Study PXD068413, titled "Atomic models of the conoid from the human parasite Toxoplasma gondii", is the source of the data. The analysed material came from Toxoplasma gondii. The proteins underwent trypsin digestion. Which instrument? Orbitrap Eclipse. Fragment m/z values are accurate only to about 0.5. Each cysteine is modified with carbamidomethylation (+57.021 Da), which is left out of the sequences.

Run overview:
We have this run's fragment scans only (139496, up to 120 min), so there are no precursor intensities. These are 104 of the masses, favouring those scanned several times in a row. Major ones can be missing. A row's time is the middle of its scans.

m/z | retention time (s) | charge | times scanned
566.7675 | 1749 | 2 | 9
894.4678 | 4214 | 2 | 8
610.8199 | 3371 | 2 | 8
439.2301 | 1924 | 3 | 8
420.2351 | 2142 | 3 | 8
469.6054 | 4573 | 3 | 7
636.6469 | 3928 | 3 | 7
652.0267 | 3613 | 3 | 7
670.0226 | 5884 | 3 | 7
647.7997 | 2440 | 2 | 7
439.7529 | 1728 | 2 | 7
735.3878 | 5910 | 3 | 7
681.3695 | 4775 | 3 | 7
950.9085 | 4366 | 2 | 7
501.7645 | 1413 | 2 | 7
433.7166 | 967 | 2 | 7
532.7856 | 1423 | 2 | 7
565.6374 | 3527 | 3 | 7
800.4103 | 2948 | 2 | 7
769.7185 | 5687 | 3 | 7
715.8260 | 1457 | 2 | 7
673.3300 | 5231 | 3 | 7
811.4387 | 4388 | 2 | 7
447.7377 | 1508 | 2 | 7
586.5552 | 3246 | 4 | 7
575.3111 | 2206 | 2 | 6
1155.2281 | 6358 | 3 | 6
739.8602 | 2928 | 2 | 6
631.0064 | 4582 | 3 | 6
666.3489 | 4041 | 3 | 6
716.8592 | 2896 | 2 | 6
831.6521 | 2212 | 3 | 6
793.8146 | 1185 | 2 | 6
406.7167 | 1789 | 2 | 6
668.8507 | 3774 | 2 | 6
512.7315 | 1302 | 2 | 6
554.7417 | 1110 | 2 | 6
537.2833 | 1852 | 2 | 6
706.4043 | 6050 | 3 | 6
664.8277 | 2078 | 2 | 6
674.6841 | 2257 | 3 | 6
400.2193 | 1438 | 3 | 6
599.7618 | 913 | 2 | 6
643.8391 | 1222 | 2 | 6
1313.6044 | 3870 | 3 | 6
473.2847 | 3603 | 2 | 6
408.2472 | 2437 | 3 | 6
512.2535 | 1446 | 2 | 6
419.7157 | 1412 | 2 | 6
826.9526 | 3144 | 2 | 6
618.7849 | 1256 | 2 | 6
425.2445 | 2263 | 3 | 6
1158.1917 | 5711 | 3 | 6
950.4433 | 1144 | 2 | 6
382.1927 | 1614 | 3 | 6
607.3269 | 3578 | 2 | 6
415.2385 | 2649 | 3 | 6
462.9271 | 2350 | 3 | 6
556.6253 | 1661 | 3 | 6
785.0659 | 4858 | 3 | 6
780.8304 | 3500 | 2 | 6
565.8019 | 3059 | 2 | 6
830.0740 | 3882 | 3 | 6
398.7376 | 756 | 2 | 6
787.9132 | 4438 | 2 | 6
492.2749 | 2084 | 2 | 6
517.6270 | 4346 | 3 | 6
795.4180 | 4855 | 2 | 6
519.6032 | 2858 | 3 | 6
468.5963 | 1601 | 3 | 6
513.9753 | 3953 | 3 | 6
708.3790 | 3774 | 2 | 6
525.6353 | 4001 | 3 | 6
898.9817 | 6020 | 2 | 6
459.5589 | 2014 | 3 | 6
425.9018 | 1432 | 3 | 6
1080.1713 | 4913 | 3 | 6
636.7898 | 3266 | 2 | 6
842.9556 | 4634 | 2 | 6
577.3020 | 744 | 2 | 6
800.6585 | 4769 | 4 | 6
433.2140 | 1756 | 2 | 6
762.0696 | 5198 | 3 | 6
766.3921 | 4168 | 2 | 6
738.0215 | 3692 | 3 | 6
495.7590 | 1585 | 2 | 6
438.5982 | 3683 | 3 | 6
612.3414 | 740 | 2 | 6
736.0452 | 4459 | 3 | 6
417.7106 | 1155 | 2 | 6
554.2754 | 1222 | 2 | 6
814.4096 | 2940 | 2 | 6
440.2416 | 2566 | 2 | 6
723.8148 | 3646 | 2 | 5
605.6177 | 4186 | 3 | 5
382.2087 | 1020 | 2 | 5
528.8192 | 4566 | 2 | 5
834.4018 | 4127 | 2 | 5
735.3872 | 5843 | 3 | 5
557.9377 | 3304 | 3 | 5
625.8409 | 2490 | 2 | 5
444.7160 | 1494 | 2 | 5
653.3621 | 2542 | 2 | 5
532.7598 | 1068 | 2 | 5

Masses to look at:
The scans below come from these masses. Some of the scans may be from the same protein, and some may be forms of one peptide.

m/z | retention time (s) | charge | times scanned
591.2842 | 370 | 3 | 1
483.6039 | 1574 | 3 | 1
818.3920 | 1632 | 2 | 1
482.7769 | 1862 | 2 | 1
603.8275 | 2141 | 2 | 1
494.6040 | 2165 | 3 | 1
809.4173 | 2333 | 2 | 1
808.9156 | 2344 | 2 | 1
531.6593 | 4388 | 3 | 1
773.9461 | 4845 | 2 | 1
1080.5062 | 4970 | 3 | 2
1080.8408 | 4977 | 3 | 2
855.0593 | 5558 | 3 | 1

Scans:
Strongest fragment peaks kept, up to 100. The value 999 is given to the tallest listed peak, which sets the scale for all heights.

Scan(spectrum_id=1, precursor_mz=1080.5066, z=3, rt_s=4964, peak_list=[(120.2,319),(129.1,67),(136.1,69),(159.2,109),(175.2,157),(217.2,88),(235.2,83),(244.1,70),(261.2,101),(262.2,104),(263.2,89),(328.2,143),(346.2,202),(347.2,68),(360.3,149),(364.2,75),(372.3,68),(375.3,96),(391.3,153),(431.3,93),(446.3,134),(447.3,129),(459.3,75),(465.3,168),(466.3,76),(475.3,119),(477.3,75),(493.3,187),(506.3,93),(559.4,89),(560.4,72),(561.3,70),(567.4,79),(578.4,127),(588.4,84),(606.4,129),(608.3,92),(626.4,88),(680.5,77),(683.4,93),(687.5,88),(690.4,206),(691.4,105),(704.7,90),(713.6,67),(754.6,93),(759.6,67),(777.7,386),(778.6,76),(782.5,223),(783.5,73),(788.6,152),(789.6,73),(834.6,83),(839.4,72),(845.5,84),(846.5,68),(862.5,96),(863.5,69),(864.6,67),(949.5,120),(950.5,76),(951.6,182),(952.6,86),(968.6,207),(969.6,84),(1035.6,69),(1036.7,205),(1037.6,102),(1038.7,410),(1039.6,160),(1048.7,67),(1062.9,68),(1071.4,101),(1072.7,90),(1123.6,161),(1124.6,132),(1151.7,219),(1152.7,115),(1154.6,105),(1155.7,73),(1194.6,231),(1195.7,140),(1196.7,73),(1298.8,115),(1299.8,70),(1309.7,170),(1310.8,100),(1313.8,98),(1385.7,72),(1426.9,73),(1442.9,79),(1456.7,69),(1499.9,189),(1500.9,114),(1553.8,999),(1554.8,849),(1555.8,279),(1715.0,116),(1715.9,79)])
Sequence: NHDTSAGVGEWGQSVSQGGSFLSYTQLAAER (0.99)
Annotated peaks: immonium F at 120.2, immonium Y at 136.1, immonium W at 159.2, y1+ at 175.2, y3+ at 375.3, y4+ at 446.3, y5+ at 559.4, b12++ at 606.4, b6-H2O+ at 608.3, b6+ at 626.4, b7+ at 683.4, y6+ at 687.5, b15-H2O++ or a8+ at 754.6, b8+ at 782.5, b8+ 13C at 783.5, y7+ at 788.6, y7+ 13C at 789.6, b9+ at 839.4, y8+ at 951.6, y8+ 13C at 952.6, b10+ at 968.6, b10+ 13C at 969.6, y9+ at 1038.7, y9+ 13C at 1039.6, y10+ at 1151.7, y10+ 13C at 1152.7, b11+ at 1154.6, b11+ 13C at 1155.7, b12-NH3+ at 1194.6, b12-NH3+ 13C at 1195.7, y11+ at 1298.8, y11+ 13C at 1299.8, y12+ at 1385.7, y13+ at 1442.9, y14+ at 1499.9, y14+ 13C at 1500.9, y16+ at 1715.0, y16+ 13C at 1715.9

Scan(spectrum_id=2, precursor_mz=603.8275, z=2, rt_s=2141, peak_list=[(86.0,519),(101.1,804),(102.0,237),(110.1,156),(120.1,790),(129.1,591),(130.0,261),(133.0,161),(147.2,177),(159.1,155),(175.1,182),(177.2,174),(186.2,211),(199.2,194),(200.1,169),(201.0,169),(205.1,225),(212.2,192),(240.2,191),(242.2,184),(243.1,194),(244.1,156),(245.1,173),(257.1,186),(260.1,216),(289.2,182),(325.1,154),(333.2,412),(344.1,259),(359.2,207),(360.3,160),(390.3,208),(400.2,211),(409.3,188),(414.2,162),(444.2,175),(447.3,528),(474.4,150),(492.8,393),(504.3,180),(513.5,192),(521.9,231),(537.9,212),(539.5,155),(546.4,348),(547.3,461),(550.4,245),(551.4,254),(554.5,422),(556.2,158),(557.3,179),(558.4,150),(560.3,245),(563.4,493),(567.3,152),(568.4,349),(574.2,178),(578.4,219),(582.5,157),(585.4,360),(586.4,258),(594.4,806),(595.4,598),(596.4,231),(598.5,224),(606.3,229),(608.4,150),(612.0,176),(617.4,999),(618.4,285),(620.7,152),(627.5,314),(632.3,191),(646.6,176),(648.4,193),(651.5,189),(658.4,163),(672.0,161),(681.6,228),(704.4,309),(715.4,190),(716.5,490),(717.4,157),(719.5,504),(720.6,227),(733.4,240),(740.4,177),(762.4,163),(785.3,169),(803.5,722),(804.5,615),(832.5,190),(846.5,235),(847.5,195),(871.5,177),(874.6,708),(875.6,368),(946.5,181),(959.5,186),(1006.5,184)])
Sequence: FGQASVGLSAAAK (0.99)
Annotated peaks: immonium L/I at 86.0, y1-H2O+ at 129.1, y1+ at 147.2, a2+ at 177.2, b2+ at 205.1, y3+ at 289.2, b3+ at 333.2, y4+ at 360.3, y5+ at 447.3, y6+ at 560.3, y7+ at 617.4, y7+ 13C at 618.4, y8+ at 716.5, y8+ 13C at 717.4, y9+ at 803.5, y10+ at 874.6, y10+ 13C at 875.6

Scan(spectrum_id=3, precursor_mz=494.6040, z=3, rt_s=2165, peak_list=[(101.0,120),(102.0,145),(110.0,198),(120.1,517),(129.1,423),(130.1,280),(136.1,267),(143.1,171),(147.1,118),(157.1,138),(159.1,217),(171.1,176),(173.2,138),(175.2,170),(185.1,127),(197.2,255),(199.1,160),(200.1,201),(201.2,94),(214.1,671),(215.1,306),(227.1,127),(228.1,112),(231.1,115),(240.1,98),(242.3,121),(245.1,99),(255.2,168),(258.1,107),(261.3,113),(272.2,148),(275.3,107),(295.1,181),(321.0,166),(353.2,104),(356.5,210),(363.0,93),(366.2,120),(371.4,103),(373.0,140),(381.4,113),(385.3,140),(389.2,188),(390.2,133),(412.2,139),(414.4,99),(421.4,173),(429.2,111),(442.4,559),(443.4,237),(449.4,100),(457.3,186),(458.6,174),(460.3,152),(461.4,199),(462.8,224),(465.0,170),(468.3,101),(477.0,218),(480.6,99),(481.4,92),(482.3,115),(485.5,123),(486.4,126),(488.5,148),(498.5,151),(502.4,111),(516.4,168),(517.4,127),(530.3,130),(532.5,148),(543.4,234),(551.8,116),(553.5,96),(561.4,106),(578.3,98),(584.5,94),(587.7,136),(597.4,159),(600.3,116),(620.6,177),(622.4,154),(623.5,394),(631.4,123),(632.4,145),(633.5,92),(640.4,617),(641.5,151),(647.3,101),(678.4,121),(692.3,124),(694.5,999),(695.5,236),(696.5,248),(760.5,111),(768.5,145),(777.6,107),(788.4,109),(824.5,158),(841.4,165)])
Sequence: ELDEKVQPTGLPR (0.99)
Annotated peaks: y1+ at 175.2, y2+ at 272.2, y6++ at 321.0, y3+ at 385.3, y4+ at 442.4, y9++ at 498.5, y5+ at 543.4, y11++ at 620.6, y6+ at 640.4, y6+ 13C at 641.5, y7+ at 768.5

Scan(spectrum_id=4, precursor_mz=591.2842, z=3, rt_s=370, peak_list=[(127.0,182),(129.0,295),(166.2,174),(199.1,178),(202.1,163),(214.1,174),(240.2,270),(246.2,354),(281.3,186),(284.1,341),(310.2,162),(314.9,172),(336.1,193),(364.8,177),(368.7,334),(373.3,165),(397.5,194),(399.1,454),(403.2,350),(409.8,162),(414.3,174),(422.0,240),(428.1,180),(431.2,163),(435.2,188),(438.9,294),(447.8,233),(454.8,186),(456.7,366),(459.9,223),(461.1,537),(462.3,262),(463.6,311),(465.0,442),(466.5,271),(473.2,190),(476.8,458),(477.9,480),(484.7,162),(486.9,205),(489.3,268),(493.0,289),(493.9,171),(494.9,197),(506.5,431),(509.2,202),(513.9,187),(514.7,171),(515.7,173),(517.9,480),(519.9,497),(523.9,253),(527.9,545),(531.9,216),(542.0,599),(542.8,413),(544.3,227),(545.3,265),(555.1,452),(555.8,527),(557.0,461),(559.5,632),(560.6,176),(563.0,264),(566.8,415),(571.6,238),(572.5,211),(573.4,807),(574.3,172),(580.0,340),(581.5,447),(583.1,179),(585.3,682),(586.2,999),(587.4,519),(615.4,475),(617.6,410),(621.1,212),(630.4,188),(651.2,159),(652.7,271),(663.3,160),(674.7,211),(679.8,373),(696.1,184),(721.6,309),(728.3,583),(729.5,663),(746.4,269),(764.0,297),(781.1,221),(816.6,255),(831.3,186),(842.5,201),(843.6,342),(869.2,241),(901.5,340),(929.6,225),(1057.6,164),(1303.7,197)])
Sequence: REGAQEGNSPEKNEAR (0.99)
Annotated peaks: a1+ at 129.0, y2+ at 246.2, b6++ at 336.1, b7++ at 364.8, b4+ at 414.3, b8++ or y7++ at 422.0, y4+ at 489.3, b10++ or y9-H2O++ at 513.9, prec-H2O+++ at 585.3, y12++ at 679.8, b7+ at 728.3, y6+ at 746.4, b14++ at 764.0, b8+ at 842.5, y7+ at 843.6, b9+ at 929.6

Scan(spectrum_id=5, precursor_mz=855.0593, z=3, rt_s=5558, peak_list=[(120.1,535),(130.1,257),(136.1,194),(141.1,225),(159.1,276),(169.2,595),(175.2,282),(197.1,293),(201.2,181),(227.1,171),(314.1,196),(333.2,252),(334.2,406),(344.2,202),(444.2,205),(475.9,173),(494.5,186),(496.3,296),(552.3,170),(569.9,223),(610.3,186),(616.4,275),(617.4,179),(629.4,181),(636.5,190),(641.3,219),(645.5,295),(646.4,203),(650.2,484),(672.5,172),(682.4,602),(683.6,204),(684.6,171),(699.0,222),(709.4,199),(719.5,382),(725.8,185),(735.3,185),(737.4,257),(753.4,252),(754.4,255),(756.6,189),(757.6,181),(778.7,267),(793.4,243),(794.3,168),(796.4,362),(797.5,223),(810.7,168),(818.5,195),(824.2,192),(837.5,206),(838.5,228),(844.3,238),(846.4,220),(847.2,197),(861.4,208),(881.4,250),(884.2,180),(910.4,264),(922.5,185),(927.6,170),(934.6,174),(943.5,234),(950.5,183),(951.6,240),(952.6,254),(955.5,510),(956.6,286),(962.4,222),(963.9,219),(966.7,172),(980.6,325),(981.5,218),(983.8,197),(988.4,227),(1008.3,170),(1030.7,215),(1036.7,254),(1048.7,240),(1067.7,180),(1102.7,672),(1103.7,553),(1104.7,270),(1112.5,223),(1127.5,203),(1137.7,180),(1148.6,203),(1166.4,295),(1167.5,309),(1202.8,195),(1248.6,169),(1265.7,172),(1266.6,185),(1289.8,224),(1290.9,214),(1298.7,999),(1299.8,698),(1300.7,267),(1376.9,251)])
Sequence: YAEEDESGVADVPVFTTAWYSAR (0.99)
Annotated peaks: immonium F at 120.1, immonium Y at 136.1, immonium W at 159.1, y1+ at 175.2, y3+ at 333.2, y4+ at 496.3, y11++ at 650.2, y5+ at 682.4, y5+ 13C at 683.6, b6+ at 737.4, y6+ at 753.4, b8+ at 881.4, y8+ at 955.5, y8+ 13C at 956.6, b9-H2O+ at 962.4, b9+ at 980.6, b9+ 13C at 981.5, y9+ at 1102.7, y9+ 13C at 1103.7, b11+ at 1166.4, b12+ at 1265.7, y11+ at 1298.7, y11+ 13C at 1299.8

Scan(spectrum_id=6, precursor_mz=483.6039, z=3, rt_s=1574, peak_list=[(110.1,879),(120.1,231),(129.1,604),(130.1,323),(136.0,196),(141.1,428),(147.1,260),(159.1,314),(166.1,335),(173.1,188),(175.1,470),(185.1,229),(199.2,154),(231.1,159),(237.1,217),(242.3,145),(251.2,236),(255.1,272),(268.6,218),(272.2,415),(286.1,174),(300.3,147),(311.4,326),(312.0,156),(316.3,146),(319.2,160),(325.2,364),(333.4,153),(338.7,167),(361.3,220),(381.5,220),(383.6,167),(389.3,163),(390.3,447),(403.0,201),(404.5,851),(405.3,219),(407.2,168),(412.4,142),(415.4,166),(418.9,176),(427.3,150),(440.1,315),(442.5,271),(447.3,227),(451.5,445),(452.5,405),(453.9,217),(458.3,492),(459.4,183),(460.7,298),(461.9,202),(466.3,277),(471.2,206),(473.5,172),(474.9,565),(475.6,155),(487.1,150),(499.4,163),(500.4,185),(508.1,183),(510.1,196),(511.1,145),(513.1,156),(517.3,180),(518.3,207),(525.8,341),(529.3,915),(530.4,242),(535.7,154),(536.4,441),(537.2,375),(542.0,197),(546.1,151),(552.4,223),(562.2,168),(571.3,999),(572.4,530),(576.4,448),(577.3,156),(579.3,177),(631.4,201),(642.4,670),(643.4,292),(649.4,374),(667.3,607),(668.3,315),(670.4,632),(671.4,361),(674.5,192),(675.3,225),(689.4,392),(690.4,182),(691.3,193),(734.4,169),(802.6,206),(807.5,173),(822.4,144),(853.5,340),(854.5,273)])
Sequence: LREGDVHLAPSVR (0.99)
Annotated peaks: immonium H at 110.1, y1+ at 175.1, a2+ at 242.3, y3+ at 361.3, y7++ at 390.3, b7++ at 404.5, y8++ at 440.1, y4+ at 458.3, y4+ 13C at 459.4, b8++ at 460.7, y10++ at 525.8, y5+ at 529.3, y5+ 13C at 530.4, b5+ at 571.3, y6+ at 642.4, y6+ 13C at 643.4, b6+ at 670.4, b6+ 13C at 671.4, b7+ at 807.5

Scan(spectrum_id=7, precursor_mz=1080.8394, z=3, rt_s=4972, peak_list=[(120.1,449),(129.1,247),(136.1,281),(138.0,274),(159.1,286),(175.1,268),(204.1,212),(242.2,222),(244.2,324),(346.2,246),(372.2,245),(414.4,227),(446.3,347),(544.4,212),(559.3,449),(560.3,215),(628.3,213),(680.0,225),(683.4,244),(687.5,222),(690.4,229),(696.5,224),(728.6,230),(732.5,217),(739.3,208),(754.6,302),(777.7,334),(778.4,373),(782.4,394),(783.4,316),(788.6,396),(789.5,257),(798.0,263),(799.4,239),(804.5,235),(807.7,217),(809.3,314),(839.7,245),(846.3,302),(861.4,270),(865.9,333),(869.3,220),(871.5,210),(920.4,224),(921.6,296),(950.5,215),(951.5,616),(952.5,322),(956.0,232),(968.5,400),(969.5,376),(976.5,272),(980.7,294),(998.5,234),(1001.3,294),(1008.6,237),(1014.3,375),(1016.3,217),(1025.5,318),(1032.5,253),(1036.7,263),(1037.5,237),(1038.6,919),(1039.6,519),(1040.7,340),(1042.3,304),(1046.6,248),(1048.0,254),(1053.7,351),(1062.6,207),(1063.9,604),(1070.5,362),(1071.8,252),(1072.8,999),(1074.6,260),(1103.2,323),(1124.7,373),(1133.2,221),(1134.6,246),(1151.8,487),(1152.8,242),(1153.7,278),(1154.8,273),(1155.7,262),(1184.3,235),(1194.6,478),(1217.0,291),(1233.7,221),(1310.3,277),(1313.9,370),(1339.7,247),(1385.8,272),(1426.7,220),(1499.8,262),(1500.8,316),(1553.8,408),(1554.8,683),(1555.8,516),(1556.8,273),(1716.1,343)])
Sequence: NHDTSAGVGEWGQSVSQGGSFLSYTQLAAER via the M+1 peak (0.99)
Annotated peaks: immonium F at 120.1, immonium Y at 136.1, immonium W at 159.1, y1+ at 175.1, y4+ at 446.3, y5+ at 559.3, y5+ 13C at 560.3, b7+ at 683.4, y6+ at 687.5, b8+ at 782.4, y7+ at 788.6, y7+ 13C at 789.5, b16-H2O++ at 798.0, b10-H2O+ at 950.5, y8+ at 951.5, y8+ 13C at 952.5, b10+ at 968.5, y9+ at 1038.6, y9+ 13C at 1039.6, prec-H2O+++ at 1074.6, y10-NH3+ at 1134.6, y10+ at 1151.8, y10+ 13C at 1152.8, b13+ at 1339.7, y12+ at 1385.8, b14+ at 1426.7, y14+ at 1499.8

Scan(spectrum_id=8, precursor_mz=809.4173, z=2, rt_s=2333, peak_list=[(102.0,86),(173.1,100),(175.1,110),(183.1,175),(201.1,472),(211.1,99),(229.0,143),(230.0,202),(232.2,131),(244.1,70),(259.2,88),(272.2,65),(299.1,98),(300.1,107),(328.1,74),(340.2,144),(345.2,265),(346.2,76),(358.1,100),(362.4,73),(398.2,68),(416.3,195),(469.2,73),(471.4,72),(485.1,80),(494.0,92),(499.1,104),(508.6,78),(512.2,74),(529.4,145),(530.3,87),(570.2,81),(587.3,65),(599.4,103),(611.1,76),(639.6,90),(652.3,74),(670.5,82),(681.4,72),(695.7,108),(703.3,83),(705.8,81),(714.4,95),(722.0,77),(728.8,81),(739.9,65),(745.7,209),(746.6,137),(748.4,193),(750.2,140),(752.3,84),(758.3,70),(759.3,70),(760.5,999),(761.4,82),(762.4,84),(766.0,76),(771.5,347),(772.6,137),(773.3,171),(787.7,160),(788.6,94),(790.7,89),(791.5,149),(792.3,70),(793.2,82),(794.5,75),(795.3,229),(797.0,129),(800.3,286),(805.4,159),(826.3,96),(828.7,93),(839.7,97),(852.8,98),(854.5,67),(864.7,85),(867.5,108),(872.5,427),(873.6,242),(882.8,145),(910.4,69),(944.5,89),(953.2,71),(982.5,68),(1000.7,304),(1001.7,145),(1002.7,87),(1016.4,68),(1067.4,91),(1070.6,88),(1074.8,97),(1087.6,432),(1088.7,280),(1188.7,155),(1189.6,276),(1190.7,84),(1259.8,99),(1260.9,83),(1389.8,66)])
Sequence: EVEATSQTGGQLALGR via the M+1 peak (0.99)
Annotated peaks: y1+ at 175.1, a2+ at 201.1, b2-H2O+ at 211.1, y2+ at 232.2, b3-H2O+ at 340.2, y3+ at 345.2, b3+ at 358.1, y4+ at 416.3, y5+ at 529.4, b5+ at 530.3, b6-H2O+ at 599.4, y7+ at 714.4, y8+ at 771.5, y8+ 13C at 772.6, y9-H2O+ at 854.5, y9+ at 872.5, y9+ 13C at 873.6, y10-H2O+ at 982.5, y10+ at 1000.7, y10+ 13C at 1001.7, b11-H2O+ at 1070.6, y11+ at 1087.6, y11+ 13C at 1088.7, y12+ at 1188.7, y13+ at 1259.8, y13+ 13C at 1260.9

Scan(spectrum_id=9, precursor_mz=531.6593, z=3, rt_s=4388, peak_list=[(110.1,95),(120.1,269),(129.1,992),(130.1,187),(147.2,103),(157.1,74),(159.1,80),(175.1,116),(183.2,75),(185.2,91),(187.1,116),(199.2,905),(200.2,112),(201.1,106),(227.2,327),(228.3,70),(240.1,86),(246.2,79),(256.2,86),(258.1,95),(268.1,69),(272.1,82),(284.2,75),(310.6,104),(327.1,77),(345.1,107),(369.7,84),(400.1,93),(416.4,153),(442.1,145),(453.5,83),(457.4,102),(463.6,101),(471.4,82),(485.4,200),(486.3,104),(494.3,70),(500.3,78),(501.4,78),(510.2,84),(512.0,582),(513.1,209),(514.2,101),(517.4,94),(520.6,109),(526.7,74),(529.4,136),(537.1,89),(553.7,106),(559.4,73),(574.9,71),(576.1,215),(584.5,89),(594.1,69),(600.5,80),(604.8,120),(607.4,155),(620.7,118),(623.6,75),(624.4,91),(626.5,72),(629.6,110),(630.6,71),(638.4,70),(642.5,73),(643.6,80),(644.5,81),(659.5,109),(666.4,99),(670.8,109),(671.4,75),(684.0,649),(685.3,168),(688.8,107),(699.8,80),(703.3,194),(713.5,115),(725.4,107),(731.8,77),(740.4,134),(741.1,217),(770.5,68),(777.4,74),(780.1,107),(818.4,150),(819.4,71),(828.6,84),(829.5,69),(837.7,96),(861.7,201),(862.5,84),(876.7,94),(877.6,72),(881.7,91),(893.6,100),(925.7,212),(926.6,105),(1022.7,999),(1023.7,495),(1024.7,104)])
Sequence: LLSEKPPDALIGLVK (0.99)
Annotated peaks: y1-H2O+ at 129.1, y1+ at 147.2, a2+ at 199.2, b2+ at 227.2, y2+ at 246.2, y4+ at 416.4, y9++ at 463.6, y10++ at 512.0, y5+ at 529.4, y11++ at 576.1, y6+ at 642.5, y13++ at 684.0, y7+ at 713.5, y14++ at 740.4, y8+ at 828.6, y9+ at 925.7, y9+ 13C at 926.6, y10+ at 1022.7, y10+ 13C at 1023.7

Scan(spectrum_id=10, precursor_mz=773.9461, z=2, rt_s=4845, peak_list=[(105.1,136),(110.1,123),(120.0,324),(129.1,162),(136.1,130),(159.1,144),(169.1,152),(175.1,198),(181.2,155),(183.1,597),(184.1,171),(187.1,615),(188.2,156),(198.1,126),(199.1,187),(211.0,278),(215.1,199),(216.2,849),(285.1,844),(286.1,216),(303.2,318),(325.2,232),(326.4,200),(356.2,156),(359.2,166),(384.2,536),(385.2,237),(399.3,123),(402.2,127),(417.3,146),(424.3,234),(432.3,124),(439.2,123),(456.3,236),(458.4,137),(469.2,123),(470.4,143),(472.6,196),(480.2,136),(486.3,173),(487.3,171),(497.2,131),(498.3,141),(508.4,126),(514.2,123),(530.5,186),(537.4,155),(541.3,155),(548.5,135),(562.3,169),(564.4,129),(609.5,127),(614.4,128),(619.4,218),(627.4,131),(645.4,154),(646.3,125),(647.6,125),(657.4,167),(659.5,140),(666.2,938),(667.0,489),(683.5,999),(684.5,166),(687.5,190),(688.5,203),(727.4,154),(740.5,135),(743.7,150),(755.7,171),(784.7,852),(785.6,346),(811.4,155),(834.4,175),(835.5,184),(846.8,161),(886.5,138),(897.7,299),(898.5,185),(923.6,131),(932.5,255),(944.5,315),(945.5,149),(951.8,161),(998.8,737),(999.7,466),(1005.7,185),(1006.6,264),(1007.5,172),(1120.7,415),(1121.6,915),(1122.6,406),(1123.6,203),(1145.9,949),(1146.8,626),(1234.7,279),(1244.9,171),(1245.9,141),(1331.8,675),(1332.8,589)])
Sequence: SQSVFTITPVQVLK (0.99)
Annotated peaks: immonium F at 120.0, b2-H2O+ at 198.1, b2-NH3+ at 199.1, b2+ at 216.2, b3-H2O+ at 285.1, b3+ at 303.2, b4-H2O+ at 384.2, b4+ at 402.2, y4-NH3+ at 470.4, y6+ at 683.5, y6+ 13C at 684.5, y7+ at 784.7, y7+ 13C at 785.6, y8+ at 897.7, y8+ 13C at 898.5, y9+ at 998.8, y9+ 13C at 999.7, y10+ at 1145.9, y10+ 13C at 1146.8, y11+ at 1244.9, y11+ 13C at 1245.9, y12+ at 1331.8, y12+ 13C at 1332.8

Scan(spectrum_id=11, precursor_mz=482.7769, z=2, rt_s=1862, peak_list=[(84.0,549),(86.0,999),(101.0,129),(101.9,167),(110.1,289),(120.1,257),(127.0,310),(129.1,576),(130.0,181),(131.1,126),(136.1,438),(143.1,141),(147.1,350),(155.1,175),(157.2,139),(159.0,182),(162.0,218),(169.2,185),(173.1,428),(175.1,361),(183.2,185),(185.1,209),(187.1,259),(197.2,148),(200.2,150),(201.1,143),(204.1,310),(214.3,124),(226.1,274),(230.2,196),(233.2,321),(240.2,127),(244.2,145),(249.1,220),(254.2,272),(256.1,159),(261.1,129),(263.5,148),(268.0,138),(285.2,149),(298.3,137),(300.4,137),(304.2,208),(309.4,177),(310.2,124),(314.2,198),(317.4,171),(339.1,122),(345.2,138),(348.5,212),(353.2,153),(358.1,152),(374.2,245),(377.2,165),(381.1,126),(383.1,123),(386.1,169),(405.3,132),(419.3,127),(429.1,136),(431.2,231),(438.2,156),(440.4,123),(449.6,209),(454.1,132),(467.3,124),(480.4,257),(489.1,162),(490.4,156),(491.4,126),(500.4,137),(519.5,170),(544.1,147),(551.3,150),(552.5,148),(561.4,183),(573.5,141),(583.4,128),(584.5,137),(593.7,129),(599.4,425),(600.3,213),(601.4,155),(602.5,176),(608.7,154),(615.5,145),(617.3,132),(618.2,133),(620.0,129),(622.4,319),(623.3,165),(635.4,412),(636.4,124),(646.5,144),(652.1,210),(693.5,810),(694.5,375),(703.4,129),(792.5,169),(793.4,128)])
Sequence: ATVAAAYLGK (0.99)
Annotated peaks: immonium L/I at 86.0, y1-H2O+ at 129.1, immonium Y at 136.1, y1+ at 147.1, b2-H2O+ at 155.1, b2+ at 173.1, y2-NH3+ at 187.1, y2+ at 204.1, a3+ at 244.2, b3-H2O+ at 254.2, b6-H2O+ at 467.3, y4+ at 480.4, y5+ at 551.3, y6+ at 622.4, y6+ 13C at 623.3, y7+ at 693.5, y7+ 13C at 694.5, y8+ at 792.5

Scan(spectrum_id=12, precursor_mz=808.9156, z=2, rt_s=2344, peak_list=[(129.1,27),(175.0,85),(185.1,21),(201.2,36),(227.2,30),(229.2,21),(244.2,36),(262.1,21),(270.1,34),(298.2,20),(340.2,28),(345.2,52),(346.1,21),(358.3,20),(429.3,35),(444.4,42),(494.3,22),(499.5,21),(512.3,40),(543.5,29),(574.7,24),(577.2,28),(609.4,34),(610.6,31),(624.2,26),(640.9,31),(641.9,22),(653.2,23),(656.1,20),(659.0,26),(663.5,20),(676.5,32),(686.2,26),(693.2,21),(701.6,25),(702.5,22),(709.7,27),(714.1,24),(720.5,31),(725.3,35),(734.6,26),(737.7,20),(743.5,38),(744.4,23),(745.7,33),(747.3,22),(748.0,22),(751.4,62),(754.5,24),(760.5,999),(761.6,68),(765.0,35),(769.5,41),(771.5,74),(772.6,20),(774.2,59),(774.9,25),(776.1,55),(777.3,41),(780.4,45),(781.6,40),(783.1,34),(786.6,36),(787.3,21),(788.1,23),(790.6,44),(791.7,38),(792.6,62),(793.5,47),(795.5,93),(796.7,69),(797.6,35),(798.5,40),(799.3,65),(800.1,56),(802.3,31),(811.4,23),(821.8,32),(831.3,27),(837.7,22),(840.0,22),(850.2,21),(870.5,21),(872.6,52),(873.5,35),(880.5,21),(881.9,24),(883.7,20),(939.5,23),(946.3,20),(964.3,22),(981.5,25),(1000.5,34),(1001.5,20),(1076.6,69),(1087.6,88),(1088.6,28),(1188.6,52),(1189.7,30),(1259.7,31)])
Sequence: EVEATSQTGGQLALGR (0.99)
Annotated peaks: y1+ at 175.0, a2+ at 201.2, b2+ at 229.2, b3-H2O+ at 340.2, y3+ at 345.2, b3+ at 358.3, b4+ at 429.3, y8-NH3+ at 754.5, y8+ at 771.5, y8+ 13C at 772.6, y9+ at 872.6, y9+ 13C at 873.5, y10+ at 1000.5, y10+ 13C at 1001.5, y11+ at 1087.6, y12+ at 1188.6, y12+ 13C at 1189.7, y13+ at 1259.7

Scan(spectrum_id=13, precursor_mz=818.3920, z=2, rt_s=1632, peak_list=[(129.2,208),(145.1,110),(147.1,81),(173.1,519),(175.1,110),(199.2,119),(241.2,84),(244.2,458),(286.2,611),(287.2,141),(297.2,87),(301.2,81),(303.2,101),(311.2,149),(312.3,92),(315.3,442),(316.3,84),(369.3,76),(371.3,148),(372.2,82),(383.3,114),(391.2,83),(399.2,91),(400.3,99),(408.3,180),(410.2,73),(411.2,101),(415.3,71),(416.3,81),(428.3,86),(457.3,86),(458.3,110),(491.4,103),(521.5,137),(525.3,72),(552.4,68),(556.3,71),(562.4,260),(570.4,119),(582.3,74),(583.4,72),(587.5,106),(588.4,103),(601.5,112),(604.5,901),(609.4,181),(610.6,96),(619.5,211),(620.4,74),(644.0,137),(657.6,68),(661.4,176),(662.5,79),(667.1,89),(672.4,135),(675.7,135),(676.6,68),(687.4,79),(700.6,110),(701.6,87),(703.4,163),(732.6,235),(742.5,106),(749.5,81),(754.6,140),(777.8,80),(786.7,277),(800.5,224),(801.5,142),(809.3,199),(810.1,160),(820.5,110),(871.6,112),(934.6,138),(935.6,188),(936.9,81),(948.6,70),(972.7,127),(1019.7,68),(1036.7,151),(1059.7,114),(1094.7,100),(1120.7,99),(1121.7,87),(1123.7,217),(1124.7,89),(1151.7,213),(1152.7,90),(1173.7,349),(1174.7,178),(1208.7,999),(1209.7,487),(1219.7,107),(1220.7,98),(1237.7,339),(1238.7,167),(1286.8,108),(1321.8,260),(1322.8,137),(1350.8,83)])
Sequence: TAAAIGGCDSAVASGTAR (0.99)
Annotated peaks: a2+ at 145.1, b2+ at 173.1, y1+ at 175.1, b3+ at 244.2, b4+ at 315.3, a5+ at 400.3, b5+ at 428.3, a6+ at 457.3, y5+ at 491.4, b7-NH3+ at 525.3, y6+ at 562.4, y7+ at 661.4, y7+ 13C at 662.5, y8+ or y16++ at 732.6, y10+ at 934.6, y11+ at 1094.7, y12+ at 1151.7, y12+ 13C at 1152.7, y13+ at 1208.7, y13+ 13C at 1209.7, y14+ at 1321.8, y14+ 13C at 1322.8

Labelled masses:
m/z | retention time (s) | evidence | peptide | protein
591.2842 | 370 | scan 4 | REGAQEGNSPEKNEAR | GYF domain-containing protein (S8G5L8)
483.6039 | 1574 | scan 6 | LREGDVHLAPSVR | GYF domain-containing protein (S8G5L8)
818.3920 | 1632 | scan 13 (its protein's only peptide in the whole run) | TAAAIGGCDSAVASGTAR | 3' exoribonuclease family, domain 1 domain-containing protein (A0A125YZL5) (rests on one peptide)
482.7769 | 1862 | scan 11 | ATVAAAYLGK | GYF domain-containing protein (S8G5L8)
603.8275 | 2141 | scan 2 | FGQASVGLSAAAK | GYF domain-containing protein (S8G5L8)
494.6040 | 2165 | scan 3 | ELDEKVQPTGLPR | GYF domain-containing protein (S8G5L8)
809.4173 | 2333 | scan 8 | EVEATSQTGGQLALGR via the M+1 peak | GYF domain-containing protein (S8G5L8)
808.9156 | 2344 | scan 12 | EVEATSQTGGQLALGR | GYF domain-containing protein (S8G5L8)
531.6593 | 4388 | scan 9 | LLSEKPPDALIGLVK | GYF domain-containing protein (S8G5L8)
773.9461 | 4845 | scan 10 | SQSVFTITPVQVLK | GYF domain-containing protein (S8G5L8)
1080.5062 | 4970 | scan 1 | NHDTSAGVGEWGQSVSQGGSFLSYTQLAAER | GYF domain-containing protein (S8G5L8)
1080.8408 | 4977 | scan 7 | NHDTSAGVGEWGQSVSQGGSFLSYTQLAAER via the M+1 peak | GYF domain-containing protein (S8G5L8)
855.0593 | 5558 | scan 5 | YAEEDESGVADVPVFTTAWYSAR | GYF domain-containing protein (S8G5L8)

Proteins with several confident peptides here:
- Scans 1, 2, 3, 4, 5, 6, 7, 8, 9, 10, 11 and 12: 10 peptides of GYF domain-containing protein (TGME49_224610, S8G5L8). These scans cover residues 168-180, 333-347, 409-424, 496-518, 563-578, 580-589, 734-747, 756-768, 1021-1033 and 1339-1369 of its 1382 residues.